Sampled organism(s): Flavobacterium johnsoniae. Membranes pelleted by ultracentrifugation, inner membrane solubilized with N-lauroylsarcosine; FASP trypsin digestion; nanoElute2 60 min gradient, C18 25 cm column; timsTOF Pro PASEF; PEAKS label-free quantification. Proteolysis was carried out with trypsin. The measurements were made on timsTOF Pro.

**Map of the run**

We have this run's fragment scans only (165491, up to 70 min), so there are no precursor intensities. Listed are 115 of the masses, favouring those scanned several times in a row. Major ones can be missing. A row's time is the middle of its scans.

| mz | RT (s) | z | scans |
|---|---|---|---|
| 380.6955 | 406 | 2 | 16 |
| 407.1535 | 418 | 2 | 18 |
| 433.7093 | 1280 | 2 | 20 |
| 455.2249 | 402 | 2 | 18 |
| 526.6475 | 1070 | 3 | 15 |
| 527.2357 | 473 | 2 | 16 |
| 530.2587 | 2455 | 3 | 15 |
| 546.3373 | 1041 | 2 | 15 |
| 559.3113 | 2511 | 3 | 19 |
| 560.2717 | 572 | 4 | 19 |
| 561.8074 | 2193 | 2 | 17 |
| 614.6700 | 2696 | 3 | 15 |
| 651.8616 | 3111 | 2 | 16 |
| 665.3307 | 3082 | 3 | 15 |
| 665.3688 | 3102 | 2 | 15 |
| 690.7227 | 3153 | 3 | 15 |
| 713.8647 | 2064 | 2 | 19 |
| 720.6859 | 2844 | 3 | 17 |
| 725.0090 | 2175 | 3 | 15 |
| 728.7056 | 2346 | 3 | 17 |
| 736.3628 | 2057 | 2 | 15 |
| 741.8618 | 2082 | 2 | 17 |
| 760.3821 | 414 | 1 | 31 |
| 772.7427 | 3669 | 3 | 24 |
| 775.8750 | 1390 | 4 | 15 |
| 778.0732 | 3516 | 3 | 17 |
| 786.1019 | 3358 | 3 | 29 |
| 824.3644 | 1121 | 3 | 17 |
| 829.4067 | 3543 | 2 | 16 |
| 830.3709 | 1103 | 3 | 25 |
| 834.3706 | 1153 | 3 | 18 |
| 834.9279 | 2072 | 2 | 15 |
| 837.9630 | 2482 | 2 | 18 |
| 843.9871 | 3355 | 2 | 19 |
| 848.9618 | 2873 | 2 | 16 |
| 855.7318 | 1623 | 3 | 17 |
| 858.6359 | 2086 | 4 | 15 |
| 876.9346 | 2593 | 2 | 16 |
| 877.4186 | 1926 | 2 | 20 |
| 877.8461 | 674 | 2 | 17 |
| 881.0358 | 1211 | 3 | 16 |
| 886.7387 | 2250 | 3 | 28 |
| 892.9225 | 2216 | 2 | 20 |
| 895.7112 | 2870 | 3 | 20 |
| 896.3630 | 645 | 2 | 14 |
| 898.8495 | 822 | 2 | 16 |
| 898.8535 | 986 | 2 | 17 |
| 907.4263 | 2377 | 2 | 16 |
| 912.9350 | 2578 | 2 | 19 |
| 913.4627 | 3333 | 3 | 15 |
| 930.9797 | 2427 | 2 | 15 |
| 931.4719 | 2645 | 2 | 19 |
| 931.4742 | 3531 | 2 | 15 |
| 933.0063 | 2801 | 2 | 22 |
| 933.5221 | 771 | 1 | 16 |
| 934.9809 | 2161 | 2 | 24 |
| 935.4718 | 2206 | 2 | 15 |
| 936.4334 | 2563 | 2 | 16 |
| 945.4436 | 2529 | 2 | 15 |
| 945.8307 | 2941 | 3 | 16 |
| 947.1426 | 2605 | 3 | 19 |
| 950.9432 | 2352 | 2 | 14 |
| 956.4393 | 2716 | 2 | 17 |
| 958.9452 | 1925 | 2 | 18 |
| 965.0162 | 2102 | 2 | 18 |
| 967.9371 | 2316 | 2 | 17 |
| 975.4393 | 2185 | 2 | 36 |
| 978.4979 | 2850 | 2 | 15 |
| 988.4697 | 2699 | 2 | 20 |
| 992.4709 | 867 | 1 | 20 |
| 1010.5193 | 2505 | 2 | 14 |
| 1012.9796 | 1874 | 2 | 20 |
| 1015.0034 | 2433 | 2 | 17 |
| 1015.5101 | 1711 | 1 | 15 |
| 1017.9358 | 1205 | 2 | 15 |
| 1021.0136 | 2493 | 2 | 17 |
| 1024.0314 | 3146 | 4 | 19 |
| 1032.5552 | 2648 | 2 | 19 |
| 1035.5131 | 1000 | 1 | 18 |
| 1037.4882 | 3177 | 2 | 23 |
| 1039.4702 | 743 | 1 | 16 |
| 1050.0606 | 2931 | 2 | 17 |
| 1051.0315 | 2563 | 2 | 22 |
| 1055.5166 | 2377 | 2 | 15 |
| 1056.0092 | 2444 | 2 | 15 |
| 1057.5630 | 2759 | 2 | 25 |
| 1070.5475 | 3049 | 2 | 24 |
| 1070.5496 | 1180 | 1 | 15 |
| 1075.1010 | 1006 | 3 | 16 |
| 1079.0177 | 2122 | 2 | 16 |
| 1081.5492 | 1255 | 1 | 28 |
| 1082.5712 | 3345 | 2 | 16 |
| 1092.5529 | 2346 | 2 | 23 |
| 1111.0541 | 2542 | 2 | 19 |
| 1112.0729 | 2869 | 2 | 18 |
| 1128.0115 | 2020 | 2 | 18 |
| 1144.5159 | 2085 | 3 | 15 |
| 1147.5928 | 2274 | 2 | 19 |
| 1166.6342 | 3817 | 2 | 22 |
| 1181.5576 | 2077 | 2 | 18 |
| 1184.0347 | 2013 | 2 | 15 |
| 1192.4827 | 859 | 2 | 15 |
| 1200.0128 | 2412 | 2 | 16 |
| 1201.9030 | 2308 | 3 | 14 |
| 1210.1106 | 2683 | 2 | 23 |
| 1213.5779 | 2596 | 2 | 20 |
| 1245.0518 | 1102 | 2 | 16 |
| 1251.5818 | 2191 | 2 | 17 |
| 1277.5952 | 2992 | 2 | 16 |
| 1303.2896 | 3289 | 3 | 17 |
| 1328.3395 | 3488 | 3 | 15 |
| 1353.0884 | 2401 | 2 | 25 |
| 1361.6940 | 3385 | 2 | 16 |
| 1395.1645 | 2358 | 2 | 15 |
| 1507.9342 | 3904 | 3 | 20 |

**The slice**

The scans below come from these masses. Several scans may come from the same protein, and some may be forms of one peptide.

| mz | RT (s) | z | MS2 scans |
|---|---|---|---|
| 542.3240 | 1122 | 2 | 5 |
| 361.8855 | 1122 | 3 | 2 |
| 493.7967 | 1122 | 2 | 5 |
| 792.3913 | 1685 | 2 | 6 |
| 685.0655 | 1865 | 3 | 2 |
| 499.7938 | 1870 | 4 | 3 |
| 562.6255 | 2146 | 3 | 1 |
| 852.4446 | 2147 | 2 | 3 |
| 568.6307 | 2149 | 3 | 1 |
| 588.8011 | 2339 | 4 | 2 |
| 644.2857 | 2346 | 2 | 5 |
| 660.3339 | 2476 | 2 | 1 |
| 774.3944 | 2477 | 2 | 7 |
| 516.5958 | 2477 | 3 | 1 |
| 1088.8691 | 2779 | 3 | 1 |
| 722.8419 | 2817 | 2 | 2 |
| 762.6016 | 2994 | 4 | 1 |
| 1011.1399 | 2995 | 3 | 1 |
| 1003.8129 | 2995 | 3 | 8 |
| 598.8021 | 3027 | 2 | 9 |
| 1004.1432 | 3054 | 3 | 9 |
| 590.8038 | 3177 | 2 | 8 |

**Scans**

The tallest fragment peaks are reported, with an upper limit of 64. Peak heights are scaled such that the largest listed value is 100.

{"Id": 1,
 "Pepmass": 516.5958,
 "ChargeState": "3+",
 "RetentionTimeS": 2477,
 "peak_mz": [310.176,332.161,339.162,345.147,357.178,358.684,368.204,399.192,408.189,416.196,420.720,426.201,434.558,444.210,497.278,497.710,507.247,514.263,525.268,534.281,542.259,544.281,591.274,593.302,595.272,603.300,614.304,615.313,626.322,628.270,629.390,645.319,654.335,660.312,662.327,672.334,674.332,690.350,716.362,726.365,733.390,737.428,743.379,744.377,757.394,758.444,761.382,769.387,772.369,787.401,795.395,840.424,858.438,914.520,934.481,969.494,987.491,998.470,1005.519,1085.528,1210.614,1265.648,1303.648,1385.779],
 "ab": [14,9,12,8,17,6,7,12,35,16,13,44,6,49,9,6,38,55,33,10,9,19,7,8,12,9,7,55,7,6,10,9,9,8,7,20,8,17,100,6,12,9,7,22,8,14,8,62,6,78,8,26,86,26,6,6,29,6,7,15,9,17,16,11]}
Proposed peptide: EVQSVFAATTFGYK (firm)
Ion assignments: {"310.176": "y2", "339.162": "b3-H2O", "357.178": "b3", "358.684": "y6 2+", "420.720": "y8-H2O 2+", "426.201": "b4-H2O", "444.210": "b4", "514.263": "y4", "525.268": "b5-H2O", "544.281": "y10-NH3 2+", "615.313": "y5", "672.334": "b6-H2O", "690.350": "b6", "716.362": "y6", "733.390": "a7", "743.379": "b7-H2O", "761.382": "b7", "769.387": "y7-H2O", "787.401": "y7", "840.424": "y8-H2O", "858.438": "y8", "987.491": "y9-H2O", "1005.519": "y9"}

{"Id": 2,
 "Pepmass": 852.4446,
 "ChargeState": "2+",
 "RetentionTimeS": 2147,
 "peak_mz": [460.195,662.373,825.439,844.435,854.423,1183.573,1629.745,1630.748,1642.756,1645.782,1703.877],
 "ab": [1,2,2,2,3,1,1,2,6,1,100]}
Proposed peptide: REVQSVFAATTFGYK (tentative)
Ion assignments: {"1703.877": "prec"}

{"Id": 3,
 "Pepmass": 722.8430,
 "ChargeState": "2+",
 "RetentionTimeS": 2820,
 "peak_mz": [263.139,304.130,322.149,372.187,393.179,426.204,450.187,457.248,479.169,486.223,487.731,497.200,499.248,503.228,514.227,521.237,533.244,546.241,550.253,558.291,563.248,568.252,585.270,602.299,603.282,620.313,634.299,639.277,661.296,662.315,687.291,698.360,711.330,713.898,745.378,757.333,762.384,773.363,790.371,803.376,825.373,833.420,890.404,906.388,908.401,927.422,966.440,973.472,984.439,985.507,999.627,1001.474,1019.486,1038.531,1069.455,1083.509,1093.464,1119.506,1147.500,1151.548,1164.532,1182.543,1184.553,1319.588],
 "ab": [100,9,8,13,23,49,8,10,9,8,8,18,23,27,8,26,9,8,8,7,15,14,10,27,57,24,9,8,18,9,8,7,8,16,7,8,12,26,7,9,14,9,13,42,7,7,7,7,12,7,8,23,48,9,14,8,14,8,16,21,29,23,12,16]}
Proposed peptide: GTYAQVGNDIYPF (firm)
Ion assignments: {"263.139": "y2", "304.130": "b3-H2O", "393.179": "b4", "426.204": "y3", "503.228": "b5-H2O", "521.237": "b5", "602.299": "b6-H2O", "603.282": "b6-NH3", "620.313": "b6", "773.363": "b8-H2O", "825.373": "y7", "906.388": "b9", "1001.474": "b10-H2O", "1019.486": "b10", "1164.532": "b11-H2O", "1182.543": "b11"}

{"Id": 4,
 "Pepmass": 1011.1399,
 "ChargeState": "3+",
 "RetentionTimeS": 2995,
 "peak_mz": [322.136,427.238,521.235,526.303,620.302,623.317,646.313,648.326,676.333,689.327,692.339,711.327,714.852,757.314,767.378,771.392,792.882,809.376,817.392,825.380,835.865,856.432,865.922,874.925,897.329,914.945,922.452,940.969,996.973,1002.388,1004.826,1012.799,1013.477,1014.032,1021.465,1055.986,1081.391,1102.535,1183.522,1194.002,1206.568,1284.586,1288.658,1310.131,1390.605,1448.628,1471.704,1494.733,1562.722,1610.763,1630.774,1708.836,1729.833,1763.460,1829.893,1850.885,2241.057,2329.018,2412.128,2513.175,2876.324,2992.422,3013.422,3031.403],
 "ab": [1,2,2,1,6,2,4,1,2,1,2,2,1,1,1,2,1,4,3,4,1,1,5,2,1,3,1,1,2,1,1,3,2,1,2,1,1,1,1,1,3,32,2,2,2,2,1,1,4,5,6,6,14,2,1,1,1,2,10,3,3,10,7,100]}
Proposed peptide: GTYAQVGNDIYPFISVPTNYYPNGSGSK plus a sodium ion in place of a proton (+21.982 Da), site not determined (tentative)
Ion assignments: {"322.136": "b3", "521.235": "b5", "620.302": "b6", "646.313": "y7", "692.339": "y13 2+", "809.376": "y8", "865.922": "y16 2+", "1206.568": "y22 2+", "1284.586": "y12", "1448.628": "b13", "1630.774": "b15-H2O", "1729.833": "b16-H2O", "2241.057": "y20", "2412.128": "y22", "3031.403": "prec"}

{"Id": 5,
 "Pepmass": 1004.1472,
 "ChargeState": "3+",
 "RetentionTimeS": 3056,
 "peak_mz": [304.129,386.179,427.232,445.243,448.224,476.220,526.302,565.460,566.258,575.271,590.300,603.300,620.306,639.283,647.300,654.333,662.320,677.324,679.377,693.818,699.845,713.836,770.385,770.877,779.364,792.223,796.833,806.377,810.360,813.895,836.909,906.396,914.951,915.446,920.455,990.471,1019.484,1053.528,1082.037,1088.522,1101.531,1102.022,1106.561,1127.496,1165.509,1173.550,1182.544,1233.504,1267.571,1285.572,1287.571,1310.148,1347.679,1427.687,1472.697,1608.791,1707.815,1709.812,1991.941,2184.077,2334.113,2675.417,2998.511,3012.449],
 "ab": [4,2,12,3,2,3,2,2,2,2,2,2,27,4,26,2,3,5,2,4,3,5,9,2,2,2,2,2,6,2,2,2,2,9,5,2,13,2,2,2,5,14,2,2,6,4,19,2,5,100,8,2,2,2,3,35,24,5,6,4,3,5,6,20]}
Proposed peptide: GTYAQVGNDIYPFISVPTNYYPN[Deamidated]GSGSK (tentative)
Ion assignments: {"304.129": "b3-H2O", "445.243": "int(PFIS)", "620.306": "b6", "647.300": "y7", "677.324": "b7", "810.360": "y8", "906.396": "b9", "914.951": "y17 2+", "1019.484": "b10", "1101.531": "y20-H2O 2+", "1102.022": "y20-NH3 2+", "1165.509": "b11-NH3", "1182.544": "b11", "1267.571": "y12-H2O", "1285.572": "y12", "1608.791": "b15-H2O", "1991.941": "y18", "2334.113": "y21"}

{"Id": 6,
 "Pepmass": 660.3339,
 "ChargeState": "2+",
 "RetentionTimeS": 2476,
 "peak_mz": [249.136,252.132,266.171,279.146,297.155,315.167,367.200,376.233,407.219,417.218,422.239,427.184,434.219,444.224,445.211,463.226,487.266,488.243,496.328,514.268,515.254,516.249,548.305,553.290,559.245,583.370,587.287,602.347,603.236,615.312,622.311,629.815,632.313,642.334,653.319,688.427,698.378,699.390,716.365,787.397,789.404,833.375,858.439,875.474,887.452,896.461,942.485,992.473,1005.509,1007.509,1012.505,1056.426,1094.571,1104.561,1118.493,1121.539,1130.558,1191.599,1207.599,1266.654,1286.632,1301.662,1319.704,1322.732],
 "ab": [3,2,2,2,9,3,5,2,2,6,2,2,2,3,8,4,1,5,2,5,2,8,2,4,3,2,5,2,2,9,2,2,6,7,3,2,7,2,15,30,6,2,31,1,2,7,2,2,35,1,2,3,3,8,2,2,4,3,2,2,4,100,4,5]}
Against scan 1, the neutral mass is about 228.11 Da lighter. Recurring here: that scan's y4, y5, y6, y7, y8 and y9.
Proposed peptide: QSVFAATTFGYK (firm)
Ion assignments: {"297.155": "b3-H2O", "315.167": "b3", "367.200": "y3", "444.224": "b4-H2O", "445.211": "b4-NH3", "514.268": "y4", "515.254": "b5-H2O", "516.249": "b5-NH3", "587.287": "b6-NH3", "615.312": "y5", "716.365": "y6", "787.397": "y7", "858.439": "y8", "992.473": "b10-H2O", "1005.509": "y9", "1104.561": "y10", "1191.599": "y11"}

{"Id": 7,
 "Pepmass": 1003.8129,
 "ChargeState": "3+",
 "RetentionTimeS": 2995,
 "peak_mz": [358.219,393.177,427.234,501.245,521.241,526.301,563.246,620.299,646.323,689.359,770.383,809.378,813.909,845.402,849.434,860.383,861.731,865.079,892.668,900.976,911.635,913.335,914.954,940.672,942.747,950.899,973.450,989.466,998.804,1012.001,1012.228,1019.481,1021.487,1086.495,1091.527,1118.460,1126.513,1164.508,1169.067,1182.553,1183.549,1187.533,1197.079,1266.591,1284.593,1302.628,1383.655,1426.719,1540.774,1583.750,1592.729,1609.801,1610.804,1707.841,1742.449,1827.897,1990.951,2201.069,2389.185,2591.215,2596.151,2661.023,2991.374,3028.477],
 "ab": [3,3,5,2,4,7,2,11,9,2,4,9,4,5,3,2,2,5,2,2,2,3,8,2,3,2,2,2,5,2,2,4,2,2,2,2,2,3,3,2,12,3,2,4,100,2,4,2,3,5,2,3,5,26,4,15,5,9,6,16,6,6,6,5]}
Compared with scan 3, the neutral mass is about 1564.75 Da heavier. Recurring here: scan 3's b4, b5, b6, b10 and b11. Moved by the same mass: scan 3's y2 to 1827.897 (y17 here), y3 to 1990.951 (y18 here).
Proposed peptide: GTYAQVGNDIYPFISVPTNYYPNGSGSK (good)
Ion assignments: {"393.177": "b4", "521.241": "b5", "620.299": "b6", "646.323": "y7", "809.378": "y8", "1019.481": "b10", "1086.495": "y10", "1182.553": "b11", "1187.533": "y11", "1266.591": "y12-H2O", "1284.593": "y12", "1383.655": "y13", "1583.750": "y15", "1707.841": "b16-H2O", "1827.897": "y17", "1990.951": "y18", "2201.069": "b20"}

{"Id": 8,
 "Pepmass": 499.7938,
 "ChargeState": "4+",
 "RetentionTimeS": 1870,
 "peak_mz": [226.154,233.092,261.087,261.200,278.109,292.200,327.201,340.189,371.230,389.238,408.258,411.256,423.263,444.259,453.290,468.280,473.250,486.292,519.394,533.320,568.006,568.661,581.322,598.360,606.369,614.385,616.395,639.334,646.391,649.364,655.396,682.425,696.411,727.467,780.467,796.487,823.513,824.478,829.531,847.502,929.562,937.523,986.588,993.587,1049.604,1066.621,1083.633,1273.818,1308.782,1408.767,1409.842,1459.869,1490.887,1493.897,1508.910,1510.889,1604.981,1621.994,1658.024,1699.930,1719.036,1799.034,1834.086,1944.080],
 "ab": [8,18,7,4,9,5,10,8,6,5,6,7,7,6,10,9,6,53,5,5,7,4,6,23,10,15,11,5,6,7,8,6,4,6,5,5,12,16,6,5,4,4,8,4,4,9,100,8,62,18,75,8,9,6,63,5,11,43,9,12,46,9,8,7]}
Proposed peptide: YNPLVTPKPGTTLKPELK (firm)
Ion assignments: {"226.154": "int(PK)", "261.087": "b2-NH3", "278.109": "b2", "327.201": "int(TPK)", "371.230": "y3-H2O", "389.238": "y3", "411.256": "int(PLVT)", "468.280": "y4-H2O", "486.292": "y4", "533.320": "y10-H2O 2+", "606.369": "y11 2+", "614.385": "y5", "646.391": "y12-NH3 2+", "696.411": "y13-H2O 2+", "727.467": "y6", "929.562": "y8", "986.588": "y9", "1066.621": "y10-NH3", "1083.633": "y10", "1308.782": "y12", "1409.842": "y13", "1490.887": "y14-H2O", "1508.910": "y14", "1604.981": "y15-NH3", "1621.994": "y15", "1719.036": "y16"}

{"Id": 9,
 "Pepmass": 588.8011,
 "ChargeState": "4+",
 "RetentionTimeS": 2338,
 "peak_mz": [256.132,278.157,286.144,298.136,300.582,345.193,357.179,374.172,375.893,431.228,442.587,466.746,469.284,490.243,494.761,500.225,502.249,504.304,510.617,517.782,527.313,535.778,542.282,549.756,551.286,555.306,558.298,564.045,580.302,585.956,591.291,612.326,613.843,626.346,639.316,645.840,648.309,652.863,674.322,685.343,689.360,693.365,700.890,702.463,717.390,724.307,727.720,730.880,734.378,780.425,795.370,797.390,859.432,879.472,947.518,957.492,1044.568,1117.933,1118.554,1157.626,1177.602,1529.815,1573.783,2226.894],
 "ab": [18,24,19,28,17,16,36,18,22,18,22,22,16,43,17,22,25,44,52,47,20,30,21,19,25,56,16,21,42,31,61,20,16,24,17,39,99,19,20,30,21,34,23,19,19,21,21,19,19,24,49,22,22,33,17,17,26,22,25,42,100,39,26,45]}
Proposed peptide: PGTTLKPELKSEFEFGTEWR (good)
Ion assignments: {"256.132": "b3", "357.179": "b4", "490.243": "y3", "591.291": "y4", "648.309": "y5", "795.370": "y6"}

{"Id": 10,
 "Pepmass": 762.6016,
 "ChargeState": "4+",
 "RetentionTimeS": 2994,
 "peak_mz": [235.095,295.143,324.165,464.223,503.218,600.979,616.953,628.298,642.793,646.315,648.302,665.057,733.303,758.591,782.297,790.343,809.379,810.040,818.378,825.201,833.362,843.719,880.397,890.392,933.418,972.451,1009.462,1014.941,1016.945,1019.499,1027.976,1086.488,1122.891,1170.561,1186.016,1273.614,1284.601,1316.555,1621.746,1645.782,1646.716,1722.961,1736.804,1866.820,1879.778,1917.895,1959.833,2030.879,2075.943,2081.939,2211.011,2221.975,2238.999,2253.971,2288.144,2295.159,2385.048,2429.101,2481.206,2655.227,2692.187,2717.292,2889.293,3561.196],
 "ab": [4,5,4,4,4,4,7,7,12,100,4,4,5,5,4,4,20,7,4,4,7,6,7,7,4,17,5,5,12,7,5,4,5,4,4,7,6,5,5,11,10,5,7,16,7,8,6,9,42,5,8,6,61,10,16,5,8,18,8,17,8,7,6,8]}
Proposed peptide: unknown

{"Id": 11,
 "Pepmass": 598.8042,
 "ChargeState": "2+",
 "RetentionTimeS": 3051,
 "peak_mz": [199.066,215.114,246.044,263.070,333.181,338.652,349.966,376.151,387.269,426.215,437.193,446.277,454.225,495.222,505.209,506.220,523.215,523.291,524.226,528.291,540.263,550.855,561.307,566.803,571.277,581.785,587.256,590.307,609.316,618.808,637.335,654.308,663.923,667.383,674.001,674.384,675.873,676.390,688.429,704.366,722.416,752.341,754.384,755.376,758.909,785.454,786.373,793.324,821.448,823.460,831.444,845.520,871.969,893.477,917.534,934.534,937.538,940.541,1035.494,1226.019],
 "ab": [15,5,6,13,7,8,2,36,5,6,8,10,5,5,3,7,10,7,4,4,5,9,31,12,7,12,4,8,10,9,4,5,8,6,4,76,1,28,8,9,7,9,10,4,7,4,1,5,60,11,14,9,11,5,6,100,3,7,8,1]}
Proposed peptide: DM[Oxidation]LFLDLTGR (firm)
Ion assignments: {"215.114": "y2-NH3", "263.070": "b2", "376.151": "b3", "446.277": "y4", "505.209": "b4-H2O", "523.215": "b4", "561.307": "y5", "566.803": "prec-CH4SO 2+", "674.384": "y6", "821.448": "y7", "934.534": "y8"}

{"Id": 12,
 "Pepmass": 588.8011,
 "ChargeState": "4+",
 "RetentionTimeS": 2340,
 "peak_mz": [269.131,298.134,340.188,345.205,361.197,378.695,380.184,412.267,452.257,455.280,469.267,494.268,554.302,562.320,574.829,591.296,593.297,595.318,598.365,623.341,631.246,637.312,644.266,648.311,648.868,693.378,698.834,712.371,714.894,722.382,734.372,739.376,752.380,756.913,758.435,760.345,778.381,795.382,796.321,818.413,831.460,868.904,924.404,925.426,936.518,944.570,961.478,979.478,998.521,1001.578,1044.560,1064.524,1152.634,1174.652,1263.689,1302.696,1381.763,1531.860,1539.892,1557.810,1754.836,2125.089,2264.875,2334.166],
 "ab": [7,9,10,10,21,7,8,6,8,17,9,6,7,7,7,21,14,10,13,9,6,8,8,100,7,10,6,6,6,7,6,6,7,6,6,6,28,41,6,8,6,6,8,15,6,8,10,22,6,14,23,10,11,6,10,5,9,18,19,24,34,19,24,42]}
Same precursor as scan 9 and at about the same time. Recurring here: scan 9's y4, y5 and y6.
Proposed peptide: PGTTLKPELKSEFEFGTEWR (good)
Ion assignments: {"340.188": "int(PEL)", "361.197": "y2", "452.257": "b5-H2O", "469.267": "b9 2+", "591.296": "y4", "598.365": "b6", "648.311": "y5", "714.894": "b13 2+", "752.380": "y19 3+", "795.382": "y6", "868.904": "y14-H2O 2+", "924.404": "y7", "998.521": "y16 2+", "1263.689": "b12-H2O", "1557.810": "b14", "1754.836": "y14"}

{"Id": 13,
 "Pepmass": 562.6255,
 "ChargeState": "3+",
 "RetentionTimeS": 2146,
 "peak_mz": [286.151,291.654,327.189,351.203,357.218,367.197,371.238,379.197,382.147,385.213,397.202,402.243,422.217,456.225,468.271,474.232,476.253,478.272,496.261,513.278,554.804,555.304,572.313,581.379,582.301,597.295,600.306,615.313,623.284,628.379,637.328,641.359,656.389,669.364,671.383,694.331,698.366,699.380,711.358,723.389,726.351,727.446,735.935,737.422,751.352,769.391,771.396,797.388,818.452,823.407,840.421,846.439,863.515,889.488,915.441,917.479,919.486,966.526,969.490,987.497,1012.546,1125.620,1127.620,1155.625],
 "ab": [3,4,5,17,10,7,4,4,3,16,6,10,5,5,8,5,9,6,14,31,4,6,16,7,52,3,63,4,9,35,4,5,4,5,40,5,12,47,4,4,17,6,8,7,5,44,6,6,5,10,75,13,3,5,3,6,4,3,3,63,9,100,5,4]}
Proposed peptide: REVQSVFAAT[Dehydrated]TFGYK (fair) / REVQSVFAATT[Dehydrated]FGYK (speculative)
Positional isomers that this scan does not fully resolve.
Ion assignments (best match): {"286.151": "b2", "291.654": "b5-H2O 2+", "357.218": "a3", "367.197": "y3", "385.213": "b3", "496.261": "b4-NH3", "513.278": "b4", "572.313": "a5", "582.301": "b5-H2O", "597.295": "y5-H2O", "600.306": "b5", "615.313": "y5", "671.383": "a6", "699.380": "b6", "769.391": "y7", "818.452": "a7", "823.407": "y8-NH3", "840.421": "y8", "846.439": "b7", "889.488": "a8", "917.479": "b8", "969.490": "y9-H2O", "987.497": "y9"}

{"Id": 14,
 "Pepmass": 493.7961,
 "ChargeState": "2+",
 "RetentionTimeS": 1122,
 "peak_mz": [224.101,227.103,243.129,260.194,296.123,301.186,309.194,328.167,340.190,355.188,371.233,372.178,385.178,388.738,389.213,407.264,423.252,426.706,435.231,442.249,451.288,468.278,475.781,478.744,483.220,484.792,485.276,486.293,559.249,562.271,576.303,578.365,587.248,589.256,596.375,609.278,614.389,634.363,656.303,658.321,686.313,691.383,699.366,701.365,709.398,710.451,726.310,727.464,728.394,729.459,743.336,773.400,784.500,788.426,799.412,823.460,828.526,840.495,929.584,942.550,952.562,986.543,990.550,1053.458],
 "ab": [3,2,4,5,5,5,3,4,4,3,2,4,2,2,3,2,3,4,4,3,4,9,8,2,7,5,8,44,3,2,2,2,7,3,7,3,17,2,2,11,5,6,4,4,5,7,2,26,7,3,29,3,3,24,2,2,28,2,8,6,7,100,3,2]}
Compared with scan 8, the neutral mass is about 1009.57 Da lighter. The peaks in common include that scan's y4, y5 and y6.
Proposed peptide: GTTLKPELK (firm)
Ion assignments: {"260.194": "y2", "340.190": "int(PEL)", "371.233": "y3-H2O", "468.278": "y4-H2O", "484.792": "prec-H2O 2+", "485.276": "prec-NH3 2+", "486.293": "y4", "596.375": "y5-H2O", "614.389": "y5", "709.398": "b7-H2O", "710.451": "y6-NH3", "727.464": "y6", "823.460": "b8-NH3", "828.526": "y7", "840.495": "b8", "929.584": "y8"}

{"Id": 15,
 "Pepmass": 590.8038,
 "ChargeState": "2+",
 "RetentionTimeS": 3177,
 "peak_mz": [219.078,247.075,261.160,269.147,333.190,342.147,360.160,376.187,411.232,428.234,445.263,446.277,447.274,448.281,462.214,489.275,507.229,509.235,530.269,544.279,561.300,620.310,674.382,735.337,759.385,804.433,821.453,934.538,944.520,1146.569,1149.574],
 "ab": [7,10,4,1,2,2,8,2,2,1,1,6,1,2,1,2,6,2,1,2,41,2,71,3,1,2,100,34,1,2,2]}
Relative to scan 11, this peptide measures about 16.00 Da lighter. Recurring here: scan 11's y4, y5, y6, y7 and y8. Shifted by that mass: scan 11's b2 to 247.075, b3 to 360.160.
Proposed peptide: DMLFLDLTGR (firm)
Ion assignments: {"219.078": "a2", "247.075": "b2", "261.160": "int(LF)", "333.190": "y3", "342.147": "b3-H2O", "360.160": "b3", "376.187": "int(FLD)", "411.232": "y7 2+", "446.277": "y4", "489.275": "int(LFLD)", "507.229": "b4", "544.279": "y5-NH3", "561.300": "y5", "620.310": "b5", "674.382": "y6", "735.337": "b6", "804.433": "y7-NH3", "821.453": "y7", "934.538": "y8"}

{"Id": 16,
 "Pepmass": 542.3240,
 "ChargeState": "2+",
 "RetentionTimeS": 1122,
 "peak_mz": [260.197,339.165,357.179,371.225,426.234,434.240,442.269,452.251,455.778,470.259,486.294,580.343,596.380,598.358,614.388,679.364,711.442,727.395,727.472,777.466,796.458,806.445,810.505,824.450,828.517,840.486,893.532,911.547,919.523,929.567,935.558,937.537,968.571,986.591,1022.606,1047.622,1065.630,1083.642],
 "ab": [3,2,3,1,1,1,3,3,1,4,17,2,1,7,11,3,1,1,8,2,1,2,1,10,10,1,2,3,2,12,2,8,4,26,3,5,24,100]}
Compared with scan 14, the neutral mass is about 97.06 Da heavier. Recurring here: scan 14's y2, y4, y5, y6, y7 and y8. Moved by the same mass: scan 14's b8 to 937.537 (b9 here).
Proposed peptide: PGTTLKPELK (firm)
Ion assignments: {"260.197": "y2", "339.165": "b4-H2O", "357.179": "b4", "371.225": "y3-H2O", "442.269": "a5", "452.251": "b5-H2O", "470.259": "b5", "486.294": "y4", "580.343": "b6-H2O", "596.380": "y5-H2O", "598.358": "b6", "614.388": "y5", "727.472": "y6", "796.458": "a8", "806.445": "b8-H2O", "810.505": "y7-H2O", "824.450": "b8", "828.517": "y7", "911.547": "y8-H2O", "919.523": "b9-H2O", "929.567": "y8", "937.537": "b9", "968.571": "y9-H2O", "986.591": "y9", "1083.642": "prec"}

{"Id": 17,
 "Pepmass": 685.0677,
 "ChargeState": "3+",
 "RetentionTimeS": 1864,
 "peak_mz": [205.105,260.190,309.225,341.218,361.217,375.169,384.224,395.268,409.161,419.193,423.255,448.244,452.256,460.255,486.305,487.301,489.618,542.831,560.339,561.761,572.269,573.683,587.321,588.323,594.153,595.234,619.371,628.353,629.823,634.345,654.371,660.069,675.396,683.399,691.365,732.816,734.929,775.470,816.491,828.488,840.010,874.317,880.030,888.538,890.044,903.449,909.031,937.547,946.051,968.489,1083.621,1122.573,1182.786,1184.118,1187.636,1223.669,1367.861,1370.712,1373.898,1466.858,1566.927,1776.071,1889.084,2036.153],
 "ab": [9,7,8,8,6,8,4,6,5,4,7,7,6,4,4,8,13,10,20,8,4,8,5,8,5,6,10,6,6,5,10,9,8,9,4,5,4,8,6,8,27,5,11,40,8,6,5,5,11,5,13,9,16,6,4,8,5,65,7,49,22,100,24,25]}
Proposed peptide: YNPLVTPKPGTTLK[Carbamidomethyl]PELK (speculative) / YNPLVTPK[Carbamidomethyl]PGTTLKPELK (speculative)
Positional isomers that this scan does not fully resolve.
Ion assignments (best match): {"375.169": "b3", "384.224": "int(KPGT)", "587.321": "b5", "840.010": "y15 2+", "880.030": "y16-NH3 2+", "888.538": "y16 2+", "1466.858": "y13", "1776.071": "y16"}

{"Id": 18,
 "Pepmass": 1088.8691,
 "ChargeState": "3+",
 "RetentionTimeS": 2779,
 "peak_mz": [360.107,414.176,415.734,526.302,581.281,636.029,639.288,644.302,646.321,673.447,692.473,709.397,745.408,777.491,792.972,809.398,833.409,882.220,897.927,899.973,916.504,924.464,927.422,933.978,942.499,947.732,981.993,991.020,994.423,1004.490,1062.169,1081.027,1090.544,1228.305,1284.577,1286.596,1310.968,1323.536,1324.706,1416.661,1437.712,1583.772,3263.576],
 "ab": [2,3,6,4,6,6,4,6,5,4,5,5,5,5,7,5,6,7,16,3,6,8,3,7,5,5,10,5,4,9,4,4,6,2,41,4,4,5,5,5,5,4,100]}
Relative to scan 7, the neutral mass is about 255.17 Da heavier. Shared peaks include that scan's y7, y12 and y15. Moved by the same mass: scan 7's b11 to 1437.712 (b13 here).
Proposed peptide: VRGTYAQVGNDIYPFISVPTNYYPNGSGSK (tentative)
Ion assignments: {"581.281": "b11 2+", "646.321": "y7", "981.993": "b18-H2O 2+", "991.020": "b18 2+", "1284.577": "y12", "1437.712": "b13", "1583.772": "y15"}

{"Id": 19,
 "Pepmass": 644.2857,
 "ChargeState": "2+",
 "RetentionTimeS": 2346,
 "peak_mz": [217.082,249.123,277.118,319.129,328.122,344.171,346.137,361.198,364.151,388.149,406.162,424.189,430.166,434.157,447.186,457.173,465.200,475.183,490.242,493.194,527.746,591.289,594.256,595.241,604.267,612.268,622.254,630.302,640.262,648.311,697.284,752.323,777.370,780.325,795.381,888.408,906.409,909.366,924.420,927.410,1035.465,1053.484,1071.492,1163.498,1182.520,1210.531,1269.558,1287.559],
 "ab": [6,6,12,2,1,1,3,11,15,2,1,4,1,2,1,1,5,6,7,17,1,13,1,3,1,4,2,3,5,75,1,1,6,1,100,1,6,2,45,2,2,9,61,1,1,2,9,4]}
Relative to scan 9, this peptide measures about 1064.62 Da lighter. The peaks in common include scan 9's y3, y4, y5 and y6.
Proposed peptide: SEFEFGTEWR (firm)
Ion assignments: {"217.082": "b2", "249.123": "int(EF-CO)", "277.118": "int(EF)", "344.171": "y2-NH3", "346.137": "b3-H2O", "361.198": "y2", "364.151": "b3", "388.149": "int(EFE-H2O)", "406.162": "int(EFE)", "424.189": "int(FEF)", "465.200": "a4", "475.183": "b4-H2O", "490.242": "y3", "493.194": "b4", "591.289": "y4", "612.268": "a5", "622.254": "b5-H2O", "630.302": "y5-H2O", "640.262": "b5", "648.311": "y5", "697.284": "b6", "777.370": "y6-H2O", "780.325": "b7-H2O", "795.381": "y6", "906.409": "y7-H2O", "909.366": "b8-H2O", "924.420": "y7", "1053.484": "y8-H2O", "1071.492": "y8", "1182.520": "y9-H2O", "1287.559": "prec"}

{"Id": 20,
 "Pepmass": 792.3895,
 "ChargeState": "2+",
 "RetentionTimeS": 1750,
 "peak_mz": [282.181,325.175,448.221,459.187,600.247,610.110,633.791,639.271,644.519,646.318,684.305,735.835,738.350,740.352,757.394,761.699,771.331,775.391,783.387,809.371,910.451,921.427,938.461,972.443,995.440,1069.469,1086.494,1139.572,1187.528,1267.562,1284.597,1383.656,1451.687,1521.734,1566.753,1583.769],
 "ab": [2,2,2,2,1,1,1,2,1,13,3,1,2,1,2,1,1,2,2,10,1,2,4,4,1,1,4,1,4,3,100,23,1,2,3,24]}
Against scan 7, this peptide measures about 1425.65 Da lighter. The peaks in common include scan 7's y7, y8, y10, y11, y12 and y13.
Proposed peptide: ISVPTNYYPNGSGSK (firm)
Ion assignments: {"282.181": "b3-H2O", "633.791": "y12-H2O 2+", "646.318": "y7", "735.835": "y14 2+", "757.394": "b7-H2O", "775.391": "b7", "783.387": "prec-H2O 2+", "809.371": "y8", "921.427": "b8-NH3", "938.461": "b8", "972.443": "y9", "1069.469": "y10-NH3", "1086.494": "y10", "1187.528": "y11", "1267.562": "y12-NH3", "1284.597": "y12", "1383.656": "y13", "1583.769": "prec"}

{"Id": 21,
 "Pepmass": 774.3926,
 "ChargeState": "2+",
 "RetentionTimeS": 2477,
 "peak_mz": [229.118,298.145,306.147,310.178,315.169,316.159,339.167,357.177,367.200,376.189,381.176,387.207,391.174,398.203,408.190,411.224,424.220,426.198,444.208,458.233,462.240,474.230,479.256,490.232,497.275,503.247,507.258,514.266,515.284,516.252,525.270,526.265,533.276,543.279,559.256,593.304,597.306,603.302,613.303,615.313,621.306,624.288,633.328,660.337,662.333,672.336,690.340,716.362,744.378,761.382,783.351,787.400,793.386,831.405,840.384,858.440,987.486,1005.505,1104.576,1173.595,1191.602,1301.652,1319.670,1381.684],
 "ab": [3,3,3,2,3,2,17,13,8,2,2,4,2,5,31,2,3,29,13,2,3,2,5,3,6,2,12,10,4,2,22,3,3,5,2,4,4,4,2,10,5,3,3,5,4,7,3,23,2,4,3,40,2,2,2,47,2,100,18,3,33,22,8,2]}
Same neutral mass as scan 1, at another charge and at about the same time. The peaks in common include scan 1's b7, y2, y4, y5, y6, y7, y8 and y9.
Proposed peptide: EVQSVFAATTFGYK (firm)
Ion assignments: {"229.118": "b2", "306.147": "int(TFG)", "310.178": "y2", "315.169": "int(VQS)", "339.167": "b3-H2O", "357.177": "b3", "367.200": "y3", "426.198": "b4-H2O", "444.208": "b4", "514.266": "y4", "515.284": "a5", "525.270": "b5-H2O", "543.279": "b5", "597.306": "y5-H2O", "615.313": "y5", "660.337": "y12 2+", "672.336": "b6-H2O", "690.340": "b6", "716.362": "y6", "761.382": "b7", "787.400": "y7", "858.440": "y8", "987.486": "y9-H2O", "1005.505": "y9", "1104.576": "y10", "1173.595": "y11-H2O", "1191.602": "y11", "1301.652": "y12-H2O", "1319.670": "y12"}

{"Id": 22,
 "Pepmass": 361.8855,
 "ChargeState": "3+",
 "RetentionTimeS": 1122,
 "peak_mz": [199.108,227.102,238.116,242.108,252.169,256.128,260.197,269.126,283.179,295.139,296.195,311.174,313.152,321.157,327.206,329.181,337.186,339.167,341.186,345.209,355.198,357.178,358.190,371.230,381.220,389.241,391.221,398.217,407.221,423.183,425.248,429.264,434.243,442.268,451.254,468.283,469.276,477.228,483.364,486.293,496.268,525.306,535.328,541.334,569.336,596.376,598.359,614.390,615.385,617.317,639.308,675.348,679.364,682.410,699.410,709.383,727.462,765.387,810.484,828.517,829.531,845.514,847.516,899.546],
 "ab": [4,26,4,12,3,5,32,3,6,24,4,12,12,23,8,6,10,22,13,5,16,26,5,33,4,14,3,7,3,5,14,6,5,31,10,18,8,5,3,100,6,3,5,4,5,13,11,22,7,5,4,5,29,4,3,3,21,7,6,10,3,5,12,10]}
The same neutral mass as scan 16, in a different charge state and at about the same time. Recurring here: scan 16's b4, b6, y2, y4, y5, y6 and y7.
Proposed peptide: PGTTLKPELK (firm)
Ion assignments: {"199.108": "int(PE-CO)", "227.102": "int(PE)", "238.116": "b3-H2O", "256.128": "b3", "260.197": "y2", "329.181": "a4", "337.186": "int(KPE-H2O)", "339.167": "b4-H2O", "355.198": "int(KPE)", "357.178": "b4", "371.230": "y3-H2O", "389.241": "y3", "468.283": "y4-H2O", "469.276": "b9 2+", "486.293": "y4", "596.376": "y5-H2O", "598.359": "b6", "614.390": "y5", "727.462": "y6", "828.517": "y7"}

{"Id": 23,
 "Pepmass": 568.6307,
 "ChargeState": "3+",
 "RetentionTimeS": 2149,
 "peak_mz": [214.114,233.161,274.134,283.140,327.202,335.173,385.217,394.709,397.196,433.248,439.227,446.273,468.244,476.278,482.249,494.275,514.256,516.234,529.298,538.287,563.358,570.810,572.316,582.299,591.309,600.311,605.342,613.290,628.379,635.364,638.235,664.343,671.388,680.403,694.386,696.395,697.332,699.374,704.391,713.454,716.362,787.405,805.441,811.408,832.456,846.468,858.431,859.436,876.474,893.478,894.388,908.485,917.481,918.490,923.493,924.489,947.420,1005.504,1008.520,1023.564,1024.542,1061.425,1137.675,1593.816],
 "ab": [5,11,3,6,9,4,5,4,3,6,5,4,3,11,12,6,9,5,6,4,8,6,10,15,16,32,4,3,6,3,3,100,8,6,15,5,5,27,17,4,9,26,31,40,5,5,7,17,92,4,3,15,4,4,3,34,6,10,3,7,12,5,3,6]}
Relative to scan 21, this peptide measures about 156.10 Da heavier. Recurring here: that scan's y4, y6, y7, y8 and y9. Moved by the same mass: scan 21's b2 to 385.217 (b3 here), b4 to 600.311 (b5 here), b5 to 699.374 (b6 here), b7 to 917.481 (b8 here).
Proposed peptide: REVQSVFAATTFGYK (firm)
Ion assignments: {"385.217": "b3", "514.256": "y4", "572.316": "a5", "582.299": "b5-H2O", "600.311": "b5", "699.374": "b6", "716.362": "y6", "787.405": "y7", "858.431": "y8", "917.481": "b8", "918.490": "b8 isotope", "1005.504": "y9"}
Probably mixed in: LFATLDTTVR, charge 2, m/z 568.82; its peaks: y4 476.278, y5 591.309, y6 704.391, y7 805.441, y8 876.474

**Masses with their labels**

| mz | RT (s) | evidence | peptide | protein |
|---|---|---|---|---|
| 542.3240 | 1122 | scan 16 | PGTTLKPELK | SusC-like TonB-dependent receptor (A5FB67) |
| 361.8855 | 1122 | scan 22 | PGTTLKPELK | SusC-like TonB-dependent receptor (A5FB67) |
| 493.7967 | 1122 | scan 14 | GTTLKPELK | SusC-like TonB-dependent receptor (A5FB67) |
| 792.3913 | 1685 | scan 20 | ISVPTNYYPNGSGSK | SusC-like TonB-dependent receptor (A5FB67) |
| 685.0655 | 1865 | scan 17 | YNPLVTPKPGTTLK[Carbamidomethyl]PELK (only a guess) | SusC-like TonB-dependent receptor (A5FB67), if the peptide is right |
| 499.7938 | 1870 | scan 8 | YNPLVTPKPGTTLKPELK | SusC-like TonB-dependent receptor (A5FB67) |
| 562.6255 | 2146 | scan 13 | REVQSVFAAT[Dehydrated]TFGYK (site uncertain) | SusC-like TonB-dependent receptor (A5FB67) |
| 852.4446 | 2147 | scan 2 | REVQSVFAATTFGYK (uncertain) | SusC-like TonB-dependent receptor (A5FB67), if the peptide is right |
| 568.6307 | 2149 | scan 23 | REVQSVFAATTFGYK | SusC-like TonB-dependent receptor (A5FB67) |
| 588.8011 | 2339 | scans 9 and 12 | PGTTLKPELKSEFEFGTEWR | SusC-like TonB-dependent receptor (A5FB67) |
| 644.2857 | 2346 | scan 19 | SEFEFGTEWR | SusC-like TonB-dependent receptor (A5FB67) |
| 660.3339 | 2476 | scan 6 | QSVFAATTFGYK | SusC-like TonB-dependent receptor (A5FB67) |
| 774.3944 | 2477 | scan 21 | EVQSVFAATTFGYK | SusC-like TonB-dependent receptor (A5FB67) |
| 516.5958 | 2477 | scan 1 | EVQSVFAATTFGYK | SusC-like TonB-dependent receptor (A5FB67) |
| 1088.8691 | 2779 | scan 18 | VRGTYAQVGNDIYPFISVPTNYYPNGSGSK (uncertain) | SusC-like TonB-dependent receptor (A5FB67), if the peptide is right |
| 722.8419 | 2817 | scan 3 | GTYAQVGNDIYPF | SusC-like TonB-dependent receptor (A5FB67) |
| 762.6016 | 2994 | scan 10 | unknown | - |
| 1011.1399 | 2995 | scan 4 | GTYAQVGNDIYPFISVPTNYYPNGSGSK + a sodium ion in place of a proton (+21.982 Da) (site open) (only a guess) | SusC-like TonB-dependent receptor (A5FB67), if the peptide is right |
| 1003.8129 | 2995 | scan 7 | GTYAQVGNDIYPFISVPTNYYPNGSGSK | SusC-like TonB-dependent receptor (A5FB67) |
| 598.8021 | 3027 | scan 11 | DM[Oxidation]LFLDLTGR | SusC-like TonB-dependent receptor (A5FB67) |
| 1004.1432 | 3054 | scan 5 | GTYAQVGNDIYPFISVPTNYYPN[Deamidated]GSGSK (only a guess) | SusC-like TonB-dependent receptor (A5FB67), if the peptide is right |
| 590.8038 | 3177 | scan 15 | DMLFLDLTGR | SusC-like TonB-dependent receptor (A5FB67) |

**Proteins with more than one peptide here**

- Scans 1, 3, 6, 7, 8, 9, 11, 12, 13, 14, 15, 16, 19, 20, 21, 22 and 23: 12 peptides of SusC-like TonB-dependent receptor (Fjoh_4559, A5FB67). These scans cover residues 572-596 and 639-694 of its 1010 residues. Scans 2, 4, 5, 17 and 18 may belong here too.